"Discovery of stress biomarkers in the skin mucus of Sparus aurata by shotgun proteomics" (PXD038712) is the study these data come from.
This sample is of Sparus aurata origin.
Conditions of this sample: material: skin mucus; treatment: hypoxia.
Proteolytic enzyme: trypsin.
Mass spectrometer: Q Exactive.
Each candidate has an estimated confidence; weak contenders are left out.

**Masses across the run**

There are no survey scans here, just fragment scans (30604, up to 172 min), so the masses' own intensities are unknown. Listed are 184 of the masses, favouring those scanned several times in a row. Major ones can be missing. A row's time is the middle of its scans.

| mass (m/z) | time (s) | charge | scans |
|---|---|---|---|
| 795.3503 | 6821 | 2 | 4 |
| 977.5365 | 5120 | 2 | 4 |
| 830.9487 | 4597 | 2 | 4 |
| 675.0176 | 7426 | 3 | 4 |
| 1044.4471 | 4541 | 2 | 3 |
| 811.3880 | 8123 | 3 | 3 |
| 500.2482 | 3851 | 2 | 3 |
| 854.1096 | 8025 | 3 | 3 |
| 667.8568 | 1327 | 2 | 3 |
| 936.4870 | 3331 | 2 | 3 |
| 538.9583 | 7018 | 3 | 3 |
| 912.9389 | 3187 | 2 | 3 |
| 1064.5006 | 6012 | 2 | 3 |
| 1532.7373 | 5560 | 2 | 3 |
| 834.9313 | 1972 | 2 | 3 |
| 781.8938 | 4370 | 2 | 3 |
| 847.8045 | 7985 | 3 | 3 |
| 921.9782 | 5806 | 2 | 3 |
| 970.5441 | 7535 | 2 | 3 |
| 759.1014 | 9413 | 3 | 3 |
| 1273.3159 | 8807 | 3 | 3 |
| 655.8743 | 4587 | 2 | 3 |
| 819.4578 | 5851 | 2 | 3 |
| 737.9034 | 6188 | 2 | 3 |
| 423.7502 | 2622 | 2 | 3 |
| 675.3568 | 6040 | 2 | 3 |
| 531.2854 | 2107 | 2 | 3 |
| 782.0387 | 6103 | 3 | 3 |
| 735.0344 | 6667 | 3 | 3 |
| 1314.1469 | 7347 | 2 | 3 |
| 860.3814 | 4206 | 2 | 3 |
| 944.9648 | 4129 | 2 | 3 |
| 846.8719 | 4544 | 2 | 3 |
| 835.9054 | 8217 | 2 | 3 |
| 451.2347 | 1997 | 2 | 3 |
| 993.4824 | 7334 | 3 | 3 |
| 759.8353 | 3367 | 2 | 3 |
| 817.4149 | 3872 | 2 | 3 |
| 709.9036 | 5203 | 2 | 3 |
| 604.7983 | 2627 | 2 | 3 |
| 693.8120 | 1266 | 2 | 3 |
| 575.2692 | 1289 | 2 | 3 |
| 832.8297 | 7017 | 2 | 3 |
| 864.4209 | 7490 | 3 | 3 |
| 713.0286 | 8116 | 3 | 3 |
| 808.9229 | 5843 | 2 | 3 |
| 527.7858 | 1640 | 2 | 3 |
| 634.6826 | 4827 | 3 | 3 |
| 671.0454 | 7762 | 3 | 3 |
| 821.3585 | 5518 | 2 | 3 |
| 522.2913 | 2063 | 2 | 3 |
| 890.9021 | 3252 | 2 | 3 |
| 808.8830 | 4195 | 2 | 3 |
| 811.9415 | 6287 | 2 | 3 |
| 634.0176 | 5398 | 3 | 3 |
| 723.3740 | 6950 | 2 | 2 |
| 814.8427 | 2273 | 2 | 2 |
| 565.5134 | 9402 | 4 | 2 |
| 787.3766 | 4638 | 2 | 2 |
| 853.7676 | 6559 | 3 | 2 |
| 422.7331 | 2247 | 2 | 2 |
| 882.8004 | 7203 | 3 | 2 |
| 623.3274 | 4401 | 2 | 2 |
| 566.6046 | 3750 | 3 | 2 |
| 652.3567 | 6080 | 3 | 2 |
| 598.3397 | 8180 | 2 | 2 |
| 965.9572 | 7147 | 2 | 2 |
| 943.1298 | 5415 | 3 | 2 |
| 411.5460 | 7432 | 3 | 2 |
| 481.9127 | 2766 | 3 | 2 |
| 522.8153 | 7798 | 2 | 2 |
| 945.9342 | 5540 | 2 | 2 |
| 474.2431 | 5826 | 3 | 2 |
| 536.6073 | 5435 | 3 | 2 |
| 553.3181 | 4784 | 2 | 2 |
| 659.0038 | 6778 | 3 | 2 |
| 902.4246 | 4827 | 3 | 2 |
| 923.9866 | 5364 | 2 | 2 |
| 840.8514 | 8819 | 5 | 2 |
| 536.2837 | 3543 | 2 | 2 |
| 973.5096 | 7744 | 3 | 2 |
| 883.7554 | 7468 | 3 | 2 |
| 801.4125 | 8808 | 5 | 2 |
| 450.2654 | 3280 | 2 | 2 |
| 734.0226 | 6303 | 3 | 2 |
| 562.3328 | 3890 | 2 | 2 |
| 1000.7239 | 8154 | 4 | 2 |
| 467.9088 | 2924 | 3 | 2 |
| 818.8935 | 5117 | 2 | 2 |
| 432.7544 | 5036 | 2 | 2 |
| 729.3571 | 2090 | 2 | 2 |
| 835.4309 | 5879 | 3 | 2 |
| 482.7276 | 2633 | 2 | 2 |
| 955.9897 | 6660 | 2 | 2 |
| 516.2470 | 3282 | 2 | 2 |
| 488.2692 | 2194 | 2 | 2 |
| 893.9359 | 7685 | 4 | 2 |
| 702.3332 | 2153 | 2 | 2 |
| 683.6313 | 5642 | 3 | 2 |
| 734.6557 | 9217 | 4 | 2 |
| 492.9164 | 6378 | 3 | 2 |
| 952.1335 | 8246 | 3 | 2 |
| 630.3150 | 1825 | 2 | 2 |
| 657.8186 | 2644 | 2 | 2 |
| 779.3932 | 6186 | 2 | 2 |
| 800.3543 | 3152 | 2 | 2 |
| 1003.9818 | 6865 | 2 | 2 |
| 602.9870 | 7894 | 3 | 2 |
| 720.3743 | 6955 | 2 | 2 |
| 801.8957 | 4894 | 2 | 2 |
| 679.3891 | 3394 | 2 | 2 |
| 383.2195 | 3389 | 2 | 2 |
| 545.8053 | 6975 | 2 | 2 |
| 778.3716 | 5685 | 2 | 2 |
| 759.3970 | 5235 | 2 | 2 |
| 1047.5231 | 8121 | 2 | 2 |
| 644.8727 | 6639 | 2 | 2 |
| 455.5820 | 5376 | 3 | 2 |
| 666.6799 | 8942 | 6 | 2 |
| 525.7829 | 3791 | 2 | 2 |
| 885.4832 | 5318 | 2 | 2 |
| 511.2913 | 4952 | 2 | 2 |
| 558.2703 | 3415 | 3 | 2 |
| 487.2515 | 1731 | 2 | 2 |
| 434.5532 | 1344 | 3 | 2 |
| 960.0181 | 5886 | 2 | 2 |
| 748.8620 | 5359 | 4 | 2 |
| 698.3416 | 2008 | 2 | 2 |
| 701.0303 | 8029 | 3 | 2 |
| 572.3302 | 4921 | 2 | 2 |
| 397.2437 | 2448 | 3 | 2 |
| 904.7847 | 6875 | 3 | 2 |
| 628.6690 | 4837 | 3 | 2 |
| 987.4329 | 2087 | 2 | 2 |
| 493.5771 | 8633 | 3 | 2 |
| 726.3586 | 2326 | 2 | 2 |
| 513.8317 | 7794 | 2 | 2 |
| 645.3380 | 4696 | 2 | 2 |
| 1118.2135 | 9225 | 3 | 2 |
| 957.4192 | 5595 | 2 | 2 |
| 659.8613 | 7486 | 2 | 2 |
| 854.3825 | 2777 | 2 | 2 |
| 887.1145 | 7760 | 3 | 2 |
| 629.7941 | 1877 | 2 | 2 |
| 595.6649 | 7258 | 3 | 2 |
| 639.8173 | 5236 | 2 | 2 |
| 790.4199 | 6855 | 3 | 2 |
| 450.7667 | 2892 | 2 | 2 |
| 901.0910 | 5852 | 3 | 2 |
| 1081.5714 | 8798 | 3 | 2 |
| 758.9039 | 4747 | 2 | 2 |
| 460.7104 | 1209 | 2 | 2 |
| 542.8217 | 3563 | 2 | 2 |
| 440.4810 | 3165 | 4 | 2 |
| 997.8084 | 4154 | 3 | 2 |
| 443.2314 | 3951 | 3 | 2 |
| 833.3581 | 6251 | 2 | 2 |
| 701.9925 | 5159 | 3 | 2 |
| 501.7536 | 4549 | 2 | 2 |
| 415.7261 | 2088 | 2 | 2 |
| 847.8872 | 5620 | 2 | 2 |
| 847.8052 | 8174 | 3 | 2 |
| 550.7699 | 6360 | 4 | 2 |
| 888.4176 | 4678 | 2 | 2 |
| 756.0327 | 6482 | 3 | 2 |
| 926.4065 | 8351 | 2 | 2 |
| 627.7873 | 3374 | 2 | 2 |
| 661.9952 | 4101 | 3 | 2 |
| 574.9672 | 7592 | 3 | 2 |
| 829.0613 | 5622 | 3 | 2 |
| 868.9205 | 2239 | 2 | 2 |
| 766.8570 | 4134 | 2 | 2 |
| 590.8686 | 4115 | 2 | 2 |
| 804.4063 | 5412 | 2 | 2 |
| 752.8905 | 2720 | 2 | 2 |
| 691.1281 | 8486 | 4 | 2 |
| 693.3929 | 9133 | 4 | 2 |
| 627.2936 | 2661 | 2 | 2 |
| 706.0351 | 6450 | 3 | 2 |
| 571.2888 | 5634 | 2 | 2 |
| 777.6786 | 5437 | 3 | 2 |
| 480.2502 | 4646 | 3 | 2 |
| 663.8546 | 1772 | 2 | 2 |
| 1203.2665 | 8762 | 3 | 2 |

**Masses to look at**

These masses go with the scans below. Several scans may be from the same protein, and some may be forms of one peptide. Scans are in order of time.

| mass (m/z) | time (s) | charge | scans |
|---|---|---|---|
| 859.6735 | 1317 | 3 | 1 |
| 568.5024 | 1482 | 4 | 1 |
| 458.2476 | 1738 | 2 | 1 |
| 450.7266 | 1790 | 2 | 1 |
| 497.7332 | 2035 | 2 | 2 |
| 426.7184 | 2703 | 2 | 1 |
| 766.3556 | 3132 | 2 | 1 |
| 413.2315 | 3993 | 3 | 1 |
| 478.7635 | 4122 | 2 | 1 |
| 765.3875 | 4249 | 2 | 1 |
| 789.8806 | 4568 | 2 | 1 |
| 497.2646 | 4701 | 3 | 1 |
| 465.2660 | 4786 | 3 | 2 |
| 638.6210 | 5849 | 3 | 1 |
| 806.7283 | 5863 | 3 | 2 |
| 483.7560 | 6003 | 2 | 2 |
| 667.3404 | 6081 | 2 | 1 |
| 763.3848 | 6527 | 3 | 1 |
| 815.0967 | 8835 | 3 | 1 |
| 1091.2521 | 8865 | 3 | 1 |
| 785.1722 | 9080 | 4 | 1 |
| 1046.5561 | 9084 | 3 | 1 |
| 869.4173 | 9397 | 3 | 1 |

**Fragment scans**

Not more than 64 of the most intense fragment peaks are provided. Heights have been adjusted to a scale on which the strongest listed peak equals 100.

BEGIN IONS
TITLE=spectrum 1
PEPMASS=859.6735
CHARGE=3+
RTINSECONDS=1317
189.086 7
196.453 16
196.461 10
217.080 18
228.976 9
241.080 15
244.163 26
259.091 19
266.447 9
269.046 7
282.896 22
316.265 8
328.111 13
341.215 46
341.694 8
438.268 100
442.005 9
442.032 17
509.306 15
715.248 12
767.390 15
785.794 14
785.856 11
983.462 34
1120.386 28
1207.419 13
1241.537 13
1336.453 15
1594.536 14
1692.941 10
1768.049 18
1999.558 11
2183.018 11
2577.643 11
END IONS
Fragment matches:
- 244.163: y2
- 341.215: y3
- 438.268: y4
- 509.306: y5
- 767.390: y7
- 983.462: y9
- 1241.537: y11
- 1120.386: b10
- 1207.419: b11
- 1336.453: b12
- 1594.536: b14
- 189.086: internal ES-CO
- 217.080: internal ES
- 241.080: internal EE-H2O
- 259.091: internal EE
Rank 1: KAESEDDDDDSEEESEEEAPPPK (confidence 90%)

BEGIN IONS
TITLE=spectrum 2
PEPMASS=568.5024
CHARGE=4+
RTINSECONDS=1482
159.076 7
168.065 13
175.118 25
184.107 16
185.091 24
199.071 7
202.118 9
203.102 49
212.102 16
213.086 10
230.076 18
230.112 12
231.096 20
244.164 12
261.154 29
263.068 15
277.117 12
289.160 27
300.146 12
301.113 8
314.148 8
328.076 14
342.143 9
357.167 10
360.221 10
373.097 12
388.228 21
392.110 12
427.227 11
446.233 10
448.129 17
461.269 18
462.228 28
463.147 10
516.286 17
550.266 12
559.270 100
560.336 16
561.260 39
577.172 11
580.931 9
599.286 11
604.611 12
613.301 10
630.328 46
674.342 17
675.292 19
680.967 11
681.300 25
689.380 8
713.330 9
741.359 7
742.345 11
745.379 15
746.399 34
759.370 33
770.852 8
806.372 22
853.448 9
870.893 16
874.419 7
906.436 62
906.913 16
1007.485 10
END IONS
Fragment matches:
- 175.118: y1
- 462.228: y4
- 599.286: y5
- 300.146: y5 2+
- 713.330: y6
- 357.167: y6 2+
- 770.852: y13 2+
- 806.372: y14 2+
- 870.893: y15 2+
- 580.931: y15 3+
- 604.611: y16 3+
- 680.967: y18 3+
- 231.096: b2
- 213.086: b2-H2O
- 203.102: a2
- 301.113: internal DNA
- 681.300: y18 3+ 13C
Rank 1: TEDNAEAIREGEQDNHGTER (confidence 90%)

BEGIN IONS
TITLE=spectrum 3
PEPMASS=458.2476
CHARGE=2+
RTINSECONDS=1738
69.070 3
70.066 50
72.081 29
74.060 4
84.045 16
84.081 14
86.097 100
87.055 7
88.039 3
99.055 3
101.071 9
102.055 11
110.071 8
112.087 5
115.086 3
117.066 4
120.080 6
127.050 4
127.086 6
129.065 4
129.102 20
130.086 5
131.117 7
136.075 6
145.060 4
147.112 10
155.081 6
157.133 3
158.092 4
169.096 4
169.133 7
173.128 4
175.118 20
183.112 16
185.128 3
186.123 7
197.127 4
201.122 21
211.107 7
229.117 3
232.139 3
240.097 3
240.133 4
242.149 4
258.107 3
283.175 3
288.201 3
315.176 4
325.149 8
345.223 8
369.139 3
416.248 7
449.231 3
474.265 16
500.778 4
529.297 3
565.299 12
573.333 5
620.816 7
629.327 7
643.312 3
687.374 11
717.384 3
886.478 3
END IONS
Fragment matches:
- 175.118: y1
- 345.223: y3
- 474.265: y4
- 573.333: y5
- 687.374: y6
- 229.117: b2
- 158.092: y1-NH3
- 211.107: b2-H2O
- 325.149: b3-H2O
- 102.055: a1
- 201.122: a2
- 72.081: immonium V
- 84.045: immonium E-H2O
- 87.055: immonium N
- 112.087: immonium R-NH3
Rank 1: EVNVEAVR (confidence 99%)

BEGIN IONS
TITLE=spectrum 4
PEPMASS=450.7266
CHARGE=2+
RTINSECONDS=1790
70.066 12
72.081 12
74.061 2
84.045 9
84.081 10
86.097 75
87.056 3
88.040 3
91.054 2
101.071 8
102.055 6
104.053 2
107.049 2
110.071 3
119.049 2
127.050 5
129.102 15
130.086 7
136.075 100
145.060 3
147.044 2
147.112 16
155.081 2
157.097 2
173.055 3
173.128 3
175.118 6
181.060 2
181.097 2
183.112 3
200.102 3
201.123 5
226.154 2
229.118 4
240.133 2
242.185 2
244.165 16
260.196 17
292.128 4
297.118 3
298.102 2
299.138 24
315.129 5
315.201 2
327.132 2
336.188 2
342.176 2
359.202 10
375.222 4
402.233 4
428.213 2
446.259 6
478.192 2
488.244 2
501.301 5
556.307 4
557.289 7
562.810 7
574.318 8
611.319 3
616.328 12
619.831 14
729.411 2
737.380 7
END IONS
Fragment matches:
- 147.112: y1
- 260.196: y2
- 375.222: y3
- 446.259: y4
- 574.318: y5
- 737.380: y6
- 327.132: b2
- 129.102: y1-H2O
- 130.086: y1-NH3
- 242.185: y2-H2O
- 556.307: y5-H2O
- 557.289: y5-NH3
- 299.138: a2
- 200.102: internal QA
- 201.123: internal DL-CO
- 229.118: internal DL
- 292.128: internal YQ
- 315.129: internal QAD
- 428.213: internal QADL
- 478.192: internal YQAD
- 84.045: immonium Q-NH3
- 84.081: immonium K-NH3
- 86.097: immonium L/I
- 88.040: immonium D
- 101.071: immonium Q
- 136.075: immonium Y
Rank 1: YYQADLK (confidence 99%)

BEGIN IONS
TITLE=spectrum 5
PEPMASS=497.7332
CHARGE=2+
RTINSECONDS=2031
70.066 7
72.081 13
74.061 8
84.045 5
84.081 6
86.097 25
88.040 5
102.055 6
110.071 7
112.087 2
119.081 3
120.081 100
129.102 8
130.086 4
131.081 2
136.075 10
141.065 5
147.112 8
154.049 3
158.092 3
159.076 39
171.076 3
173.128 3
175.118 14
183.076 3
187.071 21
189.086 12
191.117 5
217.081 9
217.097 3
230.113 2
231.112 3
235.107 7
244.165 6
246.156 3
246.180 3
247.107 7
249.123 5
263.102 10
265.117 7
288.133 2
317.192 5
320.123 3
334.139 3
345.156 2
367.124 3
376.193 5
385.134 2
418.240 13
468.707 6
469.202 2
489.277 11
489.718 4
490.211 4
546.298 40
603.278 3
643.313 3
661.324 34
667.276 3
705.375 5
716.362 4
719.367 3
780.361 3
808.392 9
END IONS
Fragment matches:
- 175.118: y1
- 246.156: y2
- 317.192: y3
- 418.240: y4
- 489.277: y5
- 546.298: y6
- 661.324: y7
- 808.392: y8
- 187.071: b2
- 334.139: b3
- 158.092: y1-NH3
- 643.313: y7-H2O
- 88.040: a1
- 159.076: a2
- 230.113: internal GAT
- 235.107: internal FD-CO
- 263.102: internal FD
- 320.123: internal FDG
- 74.061: immonium T
- 112.087: immonium R-NH3
- 120.081: immonium F
Rank 1: DAFDGATAAR (confidence 99%)

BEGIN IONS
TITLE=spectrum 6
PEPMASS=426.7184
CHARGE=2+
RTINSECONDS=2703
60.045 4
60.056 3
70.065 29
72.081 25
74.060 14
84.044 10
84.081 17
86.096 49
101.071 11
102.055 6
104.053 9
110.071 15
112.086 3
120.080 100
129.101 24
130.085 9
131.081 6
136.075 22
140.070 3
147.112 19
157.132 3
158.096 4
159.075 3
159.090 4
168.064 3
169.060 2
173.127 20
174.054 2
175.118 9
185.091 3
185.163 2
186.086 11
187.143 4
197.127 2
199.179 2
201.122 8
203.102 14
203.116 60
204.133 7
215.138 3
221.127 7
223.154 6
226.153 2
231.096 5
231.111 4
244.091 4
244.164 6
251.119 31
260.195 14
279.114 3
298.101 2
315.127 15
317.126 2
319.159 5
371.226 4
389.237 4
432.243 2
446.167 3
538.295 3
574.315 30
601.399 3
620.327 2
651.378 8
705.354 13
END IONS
Fragment matches:
- 147.112: y1
- 260.195: y2
- 389.237: y3
- 574.315: y5
- 705.354: y6
- 279.114: b2
- 129.101: y1-H2O
- 130.085: y1-NH3
- 371.226: y3-H2O
- 251.119: a2
- 315.127: internal GQE
- 317.126: internal MGQ
- 446.167: internal MGQE
- 84.044: immonium E-H2O
- 84.081: immonium K-NH3
- 86.096: immonium L/I
- 101.071: immonium Q
- 102.055: immonium E
- 104.053: immonium M
- 120.080: immonium F
Rank 1: FMGQELK (confidence 99%)

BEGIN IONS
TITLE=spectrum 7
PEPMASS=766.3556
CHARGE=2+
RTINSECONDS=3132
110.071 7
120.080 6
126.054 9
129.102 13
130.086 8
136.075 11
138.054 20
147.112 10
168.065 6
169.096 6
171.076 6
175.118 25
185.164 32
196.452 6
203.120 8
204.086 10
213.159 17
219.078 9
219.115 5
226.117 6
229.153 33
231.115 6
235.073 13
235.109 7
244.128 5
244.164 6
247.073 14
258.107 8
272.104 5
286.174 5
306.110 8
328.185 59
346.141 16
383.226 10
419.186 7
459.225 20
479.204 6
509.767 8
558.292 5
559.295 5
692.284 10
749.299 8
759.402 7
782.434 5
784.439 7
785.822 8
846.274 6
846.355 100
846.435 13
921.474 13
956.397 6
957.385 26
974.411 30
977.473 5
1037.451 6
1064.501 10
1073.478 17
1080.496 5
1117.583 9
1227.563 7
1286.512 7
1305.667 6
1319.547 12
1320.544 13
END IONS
Fragment matches:
- 175.118: y1
- 419.186: y3
- 749.299: y6
- 846.355: y7
- 974.411: y8
- 1073.478: y9
- 1319.547: y11
- 213.159: b2
- 328.185: b3
- 459.225: b4
- 558.292: b5
- 956.397: y8-H2O
- 957.385: y8-NH3
- 185.164: a2
- 203.120: internal MV-CO
- 219.078: internal DM-CO
- 226.117: internal QP
- 231.115: internal MV
- 247.073: internal DM
- 346.141: internal VDM
- 1320.544: y11 13C
Rank 1: LVDMVQPSQDEDR (confidence 99%)

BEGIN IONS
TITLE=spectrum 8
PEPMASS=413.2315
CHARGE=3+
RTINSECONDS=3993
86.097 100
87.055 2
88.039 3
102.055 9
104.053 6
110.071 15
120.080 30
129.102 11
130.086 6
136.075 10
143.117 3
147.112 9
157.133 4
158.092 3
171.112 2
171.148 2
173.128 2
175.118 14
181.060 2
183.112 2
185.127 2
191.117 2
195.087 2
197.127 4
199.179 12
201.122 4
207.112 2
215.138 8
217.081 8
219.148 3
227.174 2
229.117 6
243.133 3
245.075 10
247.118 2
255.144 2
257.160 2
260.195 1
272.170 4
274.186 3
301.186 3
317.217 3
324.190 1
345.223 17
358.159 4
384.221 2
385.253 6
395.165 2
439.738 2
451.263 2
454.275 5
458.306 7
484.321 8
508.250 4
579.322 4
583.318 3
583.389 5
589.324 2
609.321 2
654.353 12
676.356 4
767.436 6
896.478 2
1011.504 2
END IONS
Fragment matches:
- 147.112: y1
- 260.195: y2
- 317.217: y3
- 454.275: y4
- 583.318: y5
- 654.353: y6
- 767.436: y7
- 384.221: y7 2+
- 896.478: y8
- 1011.504: y9
- 227.174: b2
- 129.102: y1-H2O
- 130.086: y1-NH3
- 439.738: y8-H2O 2+
- 324.190: b3-H2O
- 199.179: a2
- 143.117: internal GI-CO
- 157.133: internal IA-CO
- 171.112: internal GI
- 185.127: internal IA
- 195.087: internal HG
- 201.122: internal LD-CO
- 215.138: internal EI-CO
- 217.081: internal DE-CO
- 229.117: internal LD
- 243.133: internal EI
- 245.075: internal DE
- 358.159: internal LDE
- 395.165: internal AEHG
- 86.097: immonium L/I
- 88.039: immonium D
- 102.055: immonium E
- 110.071: immonium H
Rank 1: ILDEIAEHGIK (confidence 99%)

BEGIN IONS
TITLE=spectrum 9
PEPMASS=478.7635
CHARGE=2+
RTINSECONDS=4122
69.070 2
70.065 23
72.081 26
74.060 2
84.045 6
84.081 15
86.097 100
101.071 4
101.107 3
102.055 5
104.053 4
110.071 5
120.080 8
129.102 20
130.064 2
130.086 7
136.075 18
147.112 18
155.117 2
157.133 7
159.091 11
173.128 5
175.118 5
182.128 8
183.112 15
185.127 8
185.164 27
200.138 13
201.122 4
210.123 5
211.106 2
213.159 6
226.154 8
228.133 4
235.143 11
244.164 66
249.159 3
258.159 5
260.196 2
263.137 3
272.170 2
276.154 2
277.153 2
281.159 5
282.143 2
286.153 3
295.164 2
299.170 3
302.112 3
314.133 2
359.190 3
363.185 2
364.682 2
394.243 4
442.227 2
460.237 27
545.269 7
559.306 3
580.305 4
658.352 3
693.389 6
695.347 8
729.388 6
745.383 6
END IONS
Fragment matches:
- 147.112: y1
- 244.164: y2
- 359.190: y3
- 545.269: y4
- 658.352: y5
- 729.388: y6
- 228.133: b2
- 299.170: b3
- 129.102: y1-H2O
- 130.086: y1-NH3
- 226.154: y2-H2O
- 210.123: b2-H2O
- 211.106: b2-NH3
- 281.159: b3-H2O
- 282.143: b3-NH3
- 394.243: b4-H2O
- 695.347: b6-H2O
- 101.071: a1
- 200.138: a2
- 157.133: internal AL-CO
- 185.127: internal AL
- 302.112: internal WD
- 70.065: immonium P
- 72.081: immonium V
- 84.045: immonium Q-NH3
- 84.081: immonium K-NH3
- 86.097: immonium L/I
- 101.107: immonium K
- 159.091: immonium W
Rank 1: QVALWDPK (confidence 99%)

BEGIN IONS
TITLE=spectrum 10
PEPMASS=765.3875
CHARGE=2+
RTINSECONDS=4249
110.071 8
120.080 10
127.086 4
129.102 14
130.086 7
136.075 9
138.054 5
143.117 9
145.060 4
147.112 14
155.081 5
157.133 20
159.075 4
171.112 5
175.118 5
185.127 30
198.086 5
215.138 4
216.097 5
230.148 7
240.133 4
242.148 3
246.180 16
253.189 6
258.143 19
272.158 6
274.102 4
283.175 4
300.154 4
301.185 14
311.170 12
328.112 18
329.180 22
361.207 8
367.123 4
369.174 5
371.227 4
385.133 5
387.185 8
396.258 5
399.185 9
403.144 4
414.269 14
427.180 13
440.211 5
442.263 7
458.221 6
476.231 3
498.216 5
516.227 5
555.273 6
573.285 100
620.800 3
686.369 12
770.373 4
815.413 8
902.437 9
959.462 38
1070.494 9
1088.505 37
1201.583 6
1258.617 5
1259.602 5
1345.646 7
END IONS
Fragment matches:
- 147.112: y1
- 246.180: y2
- 361.207: y3
- 476.231: y4
- 573.285: y5
- 686.369: y6
- 815.413: y7
- 902.437: y8
- 959.462: y9
- 1088.505: y10
- 1201.583: y11
- 1258.617: y12
- 1345.646: y13
- 185.127: b2
- 272.158: b3
- 329.180: b4
- 442.263: b5
- 129.102: y1-H2O
- 130.086: y1-NH3
- 458.221: y4-H2O
- 555.273: y5-H2O
- 1070.494: y10-H2O
- 620.800: y12-H2O 2+
- 311.170: b4-H2O
- 157.133: a2
- 301.185: a4
- 414.269: a5
- 143.117: internal GI-CO
- 145.060: internal SG
- 159.075: internal AS
- 171.112: internal GI
- 198.086: internal ASG-H2O
- 216.097: internal ASG
- 240.133: internal SGI-H2O
- 258.143: internal SGI
- 274.102: internal EGS
- 300.154: internal GIE
- 328.112: internal PDD
- 387.185: internal SGIE
- 403.144: internal EGSE
- 427.180: internal PDDV
Rank 1: LASGIEGSEIPDDVK (confidence 99%)

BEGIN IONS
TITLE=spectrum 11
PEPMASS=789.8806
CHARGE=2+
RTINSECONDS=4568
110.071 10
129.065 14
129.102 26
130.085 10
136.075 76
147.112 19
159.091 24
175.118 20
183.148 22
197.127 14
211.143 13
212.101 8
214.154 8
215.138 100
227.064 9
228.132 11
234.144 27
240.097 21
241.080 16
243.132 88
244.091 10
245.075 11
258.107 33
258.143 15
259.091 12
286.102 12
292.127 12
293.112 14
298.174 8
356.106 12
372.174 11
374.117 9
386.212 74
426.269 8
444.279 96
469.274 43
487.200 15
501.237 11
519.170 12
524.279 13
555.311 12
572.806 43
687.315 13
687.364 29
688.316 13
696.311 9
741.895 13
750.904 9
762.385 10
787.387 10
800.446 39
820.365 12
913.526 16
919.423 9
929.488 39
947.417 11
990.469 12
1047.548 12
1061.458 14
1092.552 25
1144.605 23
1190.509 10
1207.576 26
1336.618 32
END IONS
Fragment matches:
- 147.112: y1
- 234.144: y2
- 444.279: y4
- 687.364: y6
- 800.446: y7
- 929.488: y8
- 1092.552: y9
- 1207.576: y10
- 1336.618: y11
- 243.132: b2
- 372.174: b3
- 487.200: b4
- 129.102: y1-H2O
- 130.085: y1-NH3
- 426.269: y4-H2O
- 555.311: y5-H2O
- 215.138: a2
- 183.148: internal PL-CO
- 211.143: internal PL
- 227.064: internal ED-H2O
- 228.132: internal LN
- 241.080: internal EE-H2O
- 244.091: internal NE
- 245.075: internal ED
- 259.091: internal EE
- 293.112: internal YE
- 298.174: internal PLS
- 356.106: internal EED-H2O
- 374.117: internal EED
- 136.075: immonium Y
Rank 1: LEEDYELNEPLSK (confidence 99%)

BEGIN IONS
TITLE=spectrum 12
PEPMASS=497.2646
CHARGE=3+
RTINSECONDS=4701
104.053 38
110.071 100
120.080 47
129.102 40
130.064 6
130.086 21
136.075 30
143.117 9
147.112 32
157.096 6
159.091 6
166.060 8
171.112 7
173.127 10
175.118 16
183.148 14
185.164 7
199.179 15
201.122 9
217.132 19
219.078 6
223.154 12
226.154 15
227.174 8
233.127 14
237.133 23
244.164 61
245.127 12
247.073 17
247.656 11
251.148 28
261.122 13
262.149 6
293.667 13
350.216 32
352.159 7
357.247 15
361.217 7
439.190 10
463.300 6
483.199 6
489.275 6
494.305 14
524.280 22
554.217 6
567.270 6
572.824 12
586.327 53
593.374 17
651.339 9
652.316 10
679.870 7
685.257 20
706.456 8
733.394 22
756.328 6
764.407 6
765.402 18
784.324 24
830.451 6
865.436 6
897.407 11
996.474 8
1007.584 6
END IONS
Fragment matches:
- 147.112: y1
- 244.164: y2
- 357.247: y3
- 494.305: y4
- 247.656: y4 2+
- 593.374: y5
- 706.456: y6
- 1007.584: y9
- 572.824: y10 2+
- 679.870: y12 2+
- 247.073: b2
- 483.199: b4
- 685.257: b6
- 784.324: b7
- 897.407: b8
- 996.474: b9
- 567.270: b10 2+
- 129.102: y1-H2O
- 130.086: y1-NH3
- 226.154: y2-H2O
- 219.078: a2
- 756.328: a7
- 223.154: internal HL-CO
- 237.133: internal VH
- 251.148: internal HL
- 350.216: internal IVH
- 352.159: internal DVH
- 439.190: internal DVHS
- 463.300: internal IVHL
- 104.053: immonium M
- 110.071: immonium H
Rank 1: MDVHSDVIVHLPK (confidence 99%)

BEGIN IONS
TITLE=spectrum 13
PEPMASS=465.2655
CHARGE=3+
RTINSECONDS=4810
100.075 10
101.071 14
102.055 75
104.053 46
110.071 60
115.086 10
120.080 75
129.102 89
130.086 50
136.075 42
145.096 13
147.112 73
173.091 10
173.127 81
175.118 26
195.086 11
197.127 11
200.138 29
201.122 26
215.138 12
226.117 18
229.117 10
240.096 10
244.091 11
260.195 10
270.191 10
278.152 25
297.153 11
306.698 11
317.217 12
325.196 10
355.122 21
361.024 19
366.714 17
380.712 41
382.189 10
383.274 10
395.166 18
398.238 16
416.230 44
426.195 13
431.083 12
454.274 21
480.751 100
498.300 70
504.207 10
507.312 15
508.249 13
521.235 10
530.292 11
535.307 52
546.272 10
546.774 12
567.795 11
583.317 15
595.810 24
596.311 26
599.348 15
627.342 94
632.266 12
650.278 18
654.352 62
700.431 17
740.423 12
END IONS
Compared with scan 8, this peptide measures about 156.10 Da heavier. Shared peaks include that scan's y1, y2, y3, y4, y5 and y6. Shifted by that mass: scan 8's b2 to 383.274 (b3 here).
Fragment matches:
- 147.112: y1
- 260.195: y2
- 317.217: y3
- 454.274: y4
- 583.317: y5
- 654.352: y6
- 270.191: b2
- 383.274: b3
- 498.300: b4
- 627.342: b5
- 740.423: b6
- 567.795: b10 2+
- 129.102: y1-H2O
- 130.086: y1-NH3
- 599.348: a5
- 395.166: internal AEHG
- 102.055: immonium E
- 110.071: immonium H
Rank 1: RILDEIAEHGIK (confidence 99%)

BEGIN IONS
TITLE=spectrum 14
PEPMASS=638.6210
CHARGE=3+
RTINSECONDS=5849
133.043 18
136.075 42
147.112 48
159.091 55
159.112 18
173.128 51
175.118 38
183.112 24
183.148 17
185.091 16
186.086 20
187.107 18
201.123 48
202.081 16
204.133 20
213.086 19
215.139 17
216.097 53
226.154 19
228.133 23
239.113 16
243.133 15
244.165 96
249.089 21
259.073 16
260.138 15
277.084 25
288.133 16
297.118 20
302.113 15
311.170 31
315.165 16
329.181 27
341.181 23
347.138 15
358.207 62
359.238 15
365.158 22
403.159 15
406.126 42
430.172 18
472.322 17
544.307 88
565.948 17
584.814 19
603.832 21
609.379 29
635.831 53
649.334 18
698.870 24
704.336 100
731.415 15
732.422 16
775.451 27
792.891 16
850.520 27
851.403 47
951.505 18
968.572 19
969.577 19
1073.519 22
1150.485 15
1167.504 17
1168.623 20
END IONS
Fragment matches:
- 147.112: y1
- 244.165: y2
- 358.207: y3
- 544.307: y5
- 704.336: y6
- 851.403: y7
- 1167.504: y10
- 201.123: b2
- 329.181: b3
- 226.154: y2-H2O
- 341.181: y3-NH3
- 1150.485: y10-NH3
- 183.112: b2-H2O
- 311.170: b3-H2O
- 173.128: a2
- 159.112: internal SV-CO
- 187.107: internal SV
- 202.081: internal SN
- 216.097: internal SQ
- 260.138: internal TW-CO
- 288.133: internal TW
- 302.113: internal WD
- 347.138: internal SQM
- 403.159: internal TWD
- 133.043: immonium C(cam)
- 159.091: immonium W
Rank 1: ISQMTWDSNFC(cam)SVNPK (confidence 99%)

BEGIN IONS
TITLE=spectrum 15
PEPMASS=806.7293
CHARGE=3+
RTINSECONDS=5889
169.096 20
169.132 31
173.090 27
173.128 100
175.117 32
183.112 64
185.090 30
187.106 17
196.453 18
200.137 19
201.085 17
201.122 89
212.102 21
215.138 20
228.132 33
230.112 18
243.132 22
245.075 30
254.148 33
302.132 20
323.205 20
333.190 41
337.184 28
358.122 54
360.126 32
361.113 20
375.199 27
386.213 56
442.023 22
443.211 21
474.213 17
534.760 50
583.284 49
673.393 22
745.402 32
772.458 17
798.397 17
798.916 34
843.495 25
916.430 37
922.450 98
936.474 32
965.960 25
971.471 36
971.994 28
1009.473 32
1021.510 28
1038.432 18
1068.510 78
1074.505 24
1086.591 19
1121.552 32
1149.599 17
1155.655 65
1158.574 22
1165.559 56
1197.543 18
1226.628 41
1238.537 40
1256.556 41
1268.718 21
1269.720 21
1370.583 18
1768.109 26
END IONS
Fragment matches:
- 922.450: y8
- 1021.510: y9
- 1158.574: y10
- 916.430: y17 2+
- 965.960: y18 2+
- 1009.473: y19 2+
- 201.122: b2
- 183.112: b2-H2O
- 254.148: b3-H2O
- 173.128: a2
- 212.102: internal TAG-H2O
- 230.112: internal TAG
- 302.132: internal TAE
Rank 1: VTAESVDSETAGLHVPEYADSLK (confidence 90%)

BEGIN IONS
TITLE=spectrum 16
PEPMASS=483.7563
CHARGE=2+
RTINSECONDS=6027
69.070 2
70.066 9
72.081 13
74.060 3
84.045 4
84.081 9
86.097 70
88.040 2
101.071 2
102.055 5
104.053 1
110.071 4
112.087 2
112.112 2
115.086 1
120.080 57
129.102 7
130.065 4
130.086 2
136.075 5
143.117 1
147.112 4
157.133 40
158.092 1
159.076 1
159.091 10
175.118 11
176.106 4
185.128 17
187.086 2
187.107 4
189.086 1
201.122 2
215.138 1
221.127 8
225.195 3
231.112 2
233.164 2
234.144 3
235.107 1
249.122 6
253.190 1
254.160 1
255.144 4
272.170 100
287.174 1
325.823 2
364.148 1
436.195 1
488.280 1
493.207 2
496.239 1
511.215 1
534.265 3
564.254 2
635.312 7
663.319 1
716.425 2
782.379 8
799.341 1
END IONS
Fragment matches:
- 175.118: y1
- 272.170: y2
- 534.265: y4
- 635.312: y5
- 782.379: y6
- 185.128: b2
- 158.092: y1-NH3
- 254.160: y2-H2O
- 255.144: y2-NH3
- 157.133: a2
- 221.127: internal FT-CO
- 231.112: internal FT-H2O
- 249.122: internal FT
- 364.148: internal TFD
- 511.215: internal FTFD
- 70.066: immonium P
- 74.060: immonium T
- 86.097: immonium L/I
- 88.040: immonium D
- 112.087: immonium R-NH3
- 120.080: immonium F
Rank 1: ALFTFDPR (confidence 99%)

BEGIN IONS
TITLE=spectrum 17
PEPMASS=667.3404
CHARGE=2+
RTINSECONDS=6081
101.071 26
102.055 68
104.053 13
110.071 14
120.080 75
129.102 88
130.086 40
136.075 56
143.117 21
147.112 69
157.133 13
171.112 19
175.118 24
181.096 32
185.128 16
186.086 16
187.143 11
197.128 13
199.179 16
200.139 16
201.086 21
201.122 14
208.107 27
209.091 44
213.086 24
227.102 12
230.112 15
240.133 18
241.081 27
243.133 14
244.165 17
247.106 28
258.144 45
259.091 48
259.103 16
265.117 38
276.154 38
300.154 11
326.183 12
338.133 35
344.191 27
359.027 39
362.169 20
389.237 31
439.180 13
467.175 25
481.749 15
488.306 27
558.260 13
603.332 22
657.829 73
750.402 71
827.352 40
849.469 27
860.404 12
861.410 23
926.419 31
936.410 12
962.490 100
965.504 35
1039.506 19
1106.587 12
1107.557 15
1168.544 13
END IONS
Fragment matches:
- 147.112: y1
- 276.154: y2
- 389.237: y3
- 488.306: y4
- 603.332: y5
- 750.402: y6
- 849.469: y7
- 1107.557: y9
- 129.102: y1-H2O
- 130.086: y1-NH3
- 258.144: y2-H2O
- 208.107: b2-H2O
- 209.091: b2-NH3
- 338.133: b3-NH3
- 467.175: b4-NH3
- 827.352: b7-H2O
- 926.419: b8-H2O
- 1039.506: b9-H2O
- 1168.544: b10-H2O
- 101.071: a1
- 657.829: precursor-H2O 2+
- 227.102: internal PE
- 241.081: internal EE-H2O
- 243.133: internal LE
- 259.091: internal EE
- 362.169: internal VFD
- 102.055: immonium E
- 120.080: immonium F
Rank 1: QPEEVFDVLEK selected as M+1 (confidence 90%)

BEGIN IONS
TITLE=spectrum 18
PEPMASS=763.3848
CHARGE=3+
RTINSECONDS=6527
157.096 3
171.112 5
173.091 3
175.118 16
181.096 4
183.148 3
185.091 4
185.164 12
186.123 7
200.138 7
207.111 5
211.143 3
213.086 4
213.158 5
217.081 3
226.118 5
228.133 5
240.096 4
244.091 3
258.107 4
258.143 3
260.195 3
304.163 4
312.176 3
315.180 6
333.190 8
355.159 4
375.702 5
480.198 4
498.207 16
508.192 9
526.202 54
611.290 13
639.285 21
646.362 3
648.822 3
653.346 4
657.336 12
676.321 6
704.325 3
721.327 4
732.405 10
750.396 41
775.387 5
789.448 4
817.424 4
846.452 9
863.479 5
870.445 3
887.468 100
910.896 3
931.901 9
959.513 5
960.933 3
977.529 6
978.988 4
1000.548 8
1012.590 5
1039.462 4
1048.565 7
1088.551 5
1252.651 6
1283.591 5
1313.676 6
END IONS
Fragment matches:
- 175.118: y1
- 312.176: y2
- 653.346: y5
- 750.396: y6
- 375.702: y6 2+
- 863.479: y7
- 977.529: y8
- 1048.565: y9
- 1252.651: y11
- 186.123: b2
- 333.190: b3
- 846.452: y7-NH3
- 315.180: b3-H2O
- 207.111: b4-NH3 2+
- 304.163: internal VGF
Rank 1: GKFPDATGYVGFANLPNQVHR (confidence 90%)

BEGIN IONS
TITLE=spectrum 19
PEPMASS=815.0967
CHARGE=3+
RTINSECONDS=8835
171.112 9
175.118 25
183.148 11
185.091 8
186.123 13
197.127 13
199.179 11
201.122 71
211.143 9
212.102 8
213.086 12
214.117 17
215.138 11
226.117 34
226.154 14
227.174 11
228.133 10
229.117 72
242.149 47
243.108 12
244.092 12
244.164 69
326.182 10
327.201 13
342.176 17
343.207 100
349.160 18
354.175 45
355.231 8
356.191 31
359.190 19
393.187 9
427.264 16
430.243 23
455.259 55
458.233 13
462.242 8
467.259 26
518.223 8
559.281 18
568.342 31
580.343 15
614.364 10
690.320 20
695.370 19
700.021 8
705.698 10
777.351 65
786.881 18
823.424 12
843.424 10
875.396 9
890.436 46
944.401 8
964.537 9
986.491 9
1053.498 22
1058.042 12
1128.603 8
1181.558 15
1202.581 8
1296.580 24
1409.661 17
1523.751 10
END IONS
Fragment matches:
- 175.118: y1
- 343.207: y3
- 458.233: y4
- 559.281: y5
- 690.320: y6
- 777.351: y7
- 890.436: y8
- 1053.498: y9
- 1181.558: y10
- 1296.580: y11
- 1409.661: y12
- 242.149: b2
- 356.191: b3
- 455.259: b4
- 568.342: b5
- 326.182: y3-NH3
- 986.491: y17-NH3 2+
- 427.264: a4
- 183.148: internal IP-CO
- 185.091: internal DP-CO
- 186.123: internal NV-CO
- 199.179: internal LL-CO
- 201.122: internal LS
- 211.143: internal IP
- 213.086: internal DP
- 214.117: internal NV
- 226.117: internal PQ
- 227.174: internal LL
- 229.117: internal LD
- 243.108: internal QN
- 244.092: internal DQ
- 327.201: internal NVI
- 342.176: internal QNV
- 354.175: internal PQQ
- 355.231: internal QLL
- 467.259: internal IPQQ
- 580.343: internal PQQLL
- 695.370: internal PQQLLD
Rank 1: IQNVIPQQLLDQYLSMTDPAR (confidence 50%) or LQNVIPQQLLDQYLSMTDPAR (confidence 50%)

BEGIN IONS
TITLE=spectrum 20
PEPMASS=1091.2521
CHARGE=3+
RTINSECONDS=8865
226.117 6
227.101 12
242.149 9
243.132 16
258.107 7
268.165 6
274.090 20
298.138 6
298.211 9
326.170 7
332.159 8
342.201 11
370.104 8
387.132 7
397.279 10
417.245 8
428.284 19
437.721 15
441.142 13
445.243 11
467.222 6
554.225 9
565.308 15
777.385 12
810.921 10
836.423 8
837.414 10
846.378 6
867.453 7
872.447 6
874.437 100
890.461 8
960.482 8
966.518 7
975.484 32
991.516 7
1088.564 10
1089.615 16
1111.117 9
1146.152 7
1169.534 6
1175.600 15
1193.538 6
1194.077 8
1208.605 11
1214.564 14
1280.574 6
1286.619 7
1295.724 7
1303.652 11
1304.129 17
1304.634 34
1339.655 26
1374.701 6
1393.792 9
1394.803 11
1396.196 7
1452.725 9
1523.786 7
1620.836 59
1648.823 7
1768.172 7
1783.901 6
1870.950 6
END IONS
Fragment matches:
- 565.308: y4
- 777.385: y6
- 874.437: y7
- 437.721: y7 2+
- 975.484: y8
- 1088.564: y9
- 1175.600: y10
- 1303.652: y11
- 1374.701: y12
- 243.132: b2
- 342.201: b3
- 890.461: b8
- 332.159: y5-NH3 2+
- 1286.619: y11-NH3
- 872.447: b8-H2O
Rank 1: IEVFTQATPLTLDLVQQAQSLTPPDYNLR (confidence 90%)

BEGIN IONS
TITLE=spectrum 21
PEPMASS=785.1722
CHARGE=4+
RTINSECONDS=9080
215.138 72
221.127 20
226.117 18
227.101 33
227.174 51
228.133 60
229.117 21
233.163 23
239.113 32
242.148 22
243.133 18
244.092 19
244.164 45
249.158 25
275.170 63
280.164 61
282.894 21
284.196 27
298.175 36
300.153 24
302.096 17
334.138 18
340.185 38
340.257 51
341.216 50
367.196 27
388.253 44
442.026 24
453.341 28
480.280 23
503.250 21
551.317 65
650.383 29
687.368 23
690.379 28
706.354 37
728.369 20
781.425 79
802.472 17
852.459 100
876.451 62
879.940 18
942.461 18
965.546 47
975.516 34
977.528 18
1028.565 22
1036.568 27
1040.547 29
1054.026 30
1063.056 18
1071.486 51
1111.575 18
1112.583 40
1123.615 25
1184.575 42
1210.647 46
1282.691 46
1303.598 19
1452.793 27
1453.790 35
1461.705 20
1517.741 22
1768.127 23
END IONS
Fragment matches:
- 275.170: y3
- 388.253: y4
- 551.317: y5
- 650.383: y6
- 781.425: y7
- 852.459: y8
- 965.546: y9
- 1036.568: y10
- 1123.615: y11
- 1210.647: y12
- 977.528: y19 2+
- 215.138: b2
- 1071.486: b10
- 1184.575: b11
- 1517.741: b14
- 242.148: internal LGA
- 280.164: internal SPL-H2O
- 298.175: internal SPL
Rank 1: TLSEEKPDGNIFVSPLSISSALAMVYLGAK (confidence 90%)

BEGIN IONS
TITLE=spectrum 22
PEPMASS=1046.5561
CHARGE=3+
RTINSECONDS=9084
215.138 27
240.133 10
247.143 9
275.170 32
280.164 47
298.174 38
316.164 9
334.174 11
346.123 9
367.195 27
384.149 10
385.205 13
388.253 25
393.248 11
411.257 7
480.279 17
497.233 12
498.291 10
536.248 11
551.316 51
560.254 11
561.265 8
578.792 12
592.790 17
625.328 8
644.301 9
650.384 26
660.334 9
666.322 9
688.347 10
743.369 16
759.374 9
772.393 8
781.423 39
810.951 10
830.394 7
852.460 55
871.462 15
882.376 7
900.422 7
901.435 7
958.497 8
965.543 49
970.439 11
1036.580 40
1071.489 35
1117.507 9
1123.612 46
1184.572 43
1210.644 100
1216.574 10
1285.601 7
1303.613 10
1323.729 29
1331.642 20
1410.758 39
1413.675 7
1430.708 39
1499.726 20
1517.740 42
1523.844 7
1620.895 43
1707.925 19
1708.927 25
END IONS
Same neutral mass as scan 21, at another charge and at about the same time. The peaks in common include scan 21's y5, y6, y7, y8, y9, y10, y11 and y12.
Fragment matches:
- 275.170: y3
- 388.253: y4
- 551.316: y5
- 650.384: y6
- 781.423: y7
- 852.460: y8
- 965.543: y9
- 1036.580: y10
- 1123.612: y11
- 1210.644: y12
- 1323.729: y13
- 1410.758: y14
- 1523.844: y15
- 1620.895: y16
- 810.951: y16 2+
- 1707.925: y17
- 215.138: b2
- 560.254: b5
- 688.347: b6
- 900.422: b8
- 1071.489: b10
- 536.248: b10 2+
- 1184.572: b11
- 592.790: b11 2+
- 1331.642: b12
- 666.322: b12 2+
- 1430.708: b13
- 1517.740: b14
- 759.374: b14 2+
- 1413.675: b13-NH3
- 1499.726: b14-H2O
- 247.143: internal FV
- 280.164: internal SPL-H2O
- 298.174: internal SPL
- 316.164: internal LAM
- 334.174: internal FVS
- 346.123: internal SEE
- 384.149: internal PDGN
- 385.205: internal SPLS
- 411.257: internal PLSI
- 497.233: internal PDGNI
- 498.291: internal PLSIS
- 644.301: internal PDGNIF
- 1708.927: y17 13C
Rank 1: TLSEEKPDGNIFVSPLSISSALAMVYLGAK (confidence 99%)

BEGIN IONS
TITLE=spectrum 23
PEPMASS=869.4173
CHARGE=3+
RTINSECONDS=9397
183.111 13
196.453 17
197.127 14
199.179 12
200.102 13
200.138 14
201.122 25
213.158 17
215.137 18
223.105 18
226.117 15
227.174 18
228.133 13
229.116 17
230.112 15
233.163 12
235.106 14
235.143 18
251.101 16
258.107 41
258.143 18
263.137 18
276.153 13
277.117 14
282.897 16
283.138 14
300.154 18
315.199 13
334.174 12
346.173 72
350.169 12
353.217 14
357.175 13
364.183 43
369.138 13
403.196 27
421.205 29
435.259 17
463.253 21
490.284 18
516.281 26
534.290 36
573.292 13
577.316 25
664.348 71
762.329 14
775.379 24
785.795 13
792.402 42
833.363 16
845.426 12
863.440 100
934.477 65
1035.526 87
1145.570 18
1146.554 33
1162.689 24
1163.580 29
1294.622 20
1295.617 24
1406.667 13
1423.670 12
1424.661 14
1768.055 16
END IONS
Fragment matches: -
Rank 1: not identified
Seems to contain ions of: LSYVALDFEQEM(ox)QTAAQSSTLEK (3+), giving b2 201.122, y2 276.153, b4 463.253, y4 490.284, b5 534.290, y5 577.316, y6 664.348, y10 1035.526, b11 1295.617

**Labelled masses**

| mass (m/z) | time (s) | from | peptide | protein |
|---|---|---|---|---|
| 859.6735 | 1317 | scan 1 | KAESEDDDDDSEEESEEEAPPPK | ncl |
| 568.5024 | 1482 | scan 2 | TEDNAEAIREGEQDNHGTER | HNRNPUL1 |
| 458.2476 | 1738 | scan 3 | EVNVEAVR | PRRC1 |
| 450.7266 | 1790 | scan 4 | YYQADLK | SERPINB1 |
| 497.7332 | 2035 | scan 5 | DAFDGATAAR | ncl |
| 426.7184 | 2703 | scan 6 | FMGQELK | ncl |
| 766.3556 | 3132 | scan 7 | LVDMVQPSQDEDR | PPP6R3 |
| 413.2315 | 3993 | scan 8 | ILDEIAEHGIK | Zgc:63587 (A0A671TJX2) |
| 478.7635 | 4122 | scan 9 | QVALWDPK | a variant or close relative of coro1a |
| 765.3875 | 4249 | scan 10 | LASGIEGSEIPDDVK | a variant or close relative of oxsr1 |
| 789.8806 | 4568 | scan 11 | LEEDYELNEPLSK | SERPINB1 |
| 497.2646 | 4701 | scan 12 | MDVHSDVIVHLPK | SERPINB1 |
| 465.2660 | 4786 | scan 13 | RILDEIAEHGIK | Zgc:63587 (A0A671TJX2) |
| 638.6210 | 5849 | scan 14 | ISQMTWDSNFC(cam)SVNPK | coro1a |
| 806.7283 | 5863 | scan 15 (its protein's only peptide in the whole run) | VTAESVDSETAGLHVPEYADSLK | ETFDH (rests on one peptide) |
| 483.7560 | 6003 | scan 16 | ALFTFDPR | OSTF1 |
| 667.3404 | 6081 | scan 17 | QPEEVFDVLEK selected as M+1 | - |
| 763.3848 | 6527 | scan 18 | GKFPDATGYVGFANLPNQVHR | Zgc:63587 (A0A671TJX2) |
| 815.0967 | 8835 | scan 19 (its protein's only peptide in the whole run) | IQNVIPQQLLDQYLSMTDPAR (I or L uncertain) | ppp4r1l (rests on one peptide) |
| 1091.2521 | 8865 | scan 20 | IEVFTQATPLTLDLVQQAQSLTPPDYNLR | PRRC1 |
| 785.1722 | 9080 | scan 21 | TLSEEKPDGNIFVSPLSISSALAMVYLGAK | SERPINB1 |
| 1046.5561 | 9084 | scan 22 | TLSEEKPDGNIFVSPLSISSALAMVYLGAK | SERPINB1 |
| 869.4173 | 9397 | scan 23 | no label | - |

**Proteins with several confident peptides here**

- Scans 1, 5 and 6: 3 peptides of Nucleolin (ncl, A0A671Z3U5). These scans cover residues 66-88, 332-338 and 553-562 of its 694 residues.
- Scans 3 and 20: 2 peptides of Proline-rich coiled-coil 1 (PRRC1, A0A671VMJ7). These scans cover residues 256-263 and 349-377 of its 434 residues.
- Scans 4, 11, 12, 21 and 22: 4 peptides of Leukocyte elastase inhibitor (SERPINB1, A0A671VW89). These scans cover residues 75-104, 168-174, 321-333 and 336-348 of its 437 residues.
- Scans 8, 13 and 18: 3 peptides of Zgc:63587 (zgc:63587, A0A671TJX2). These scans cover residues 8-28 and 197-208 of its 348 residues.
- Scans 9 and 14: 2 peptides of Coronin (coro1a, A0A671Y936) or of its close relatives.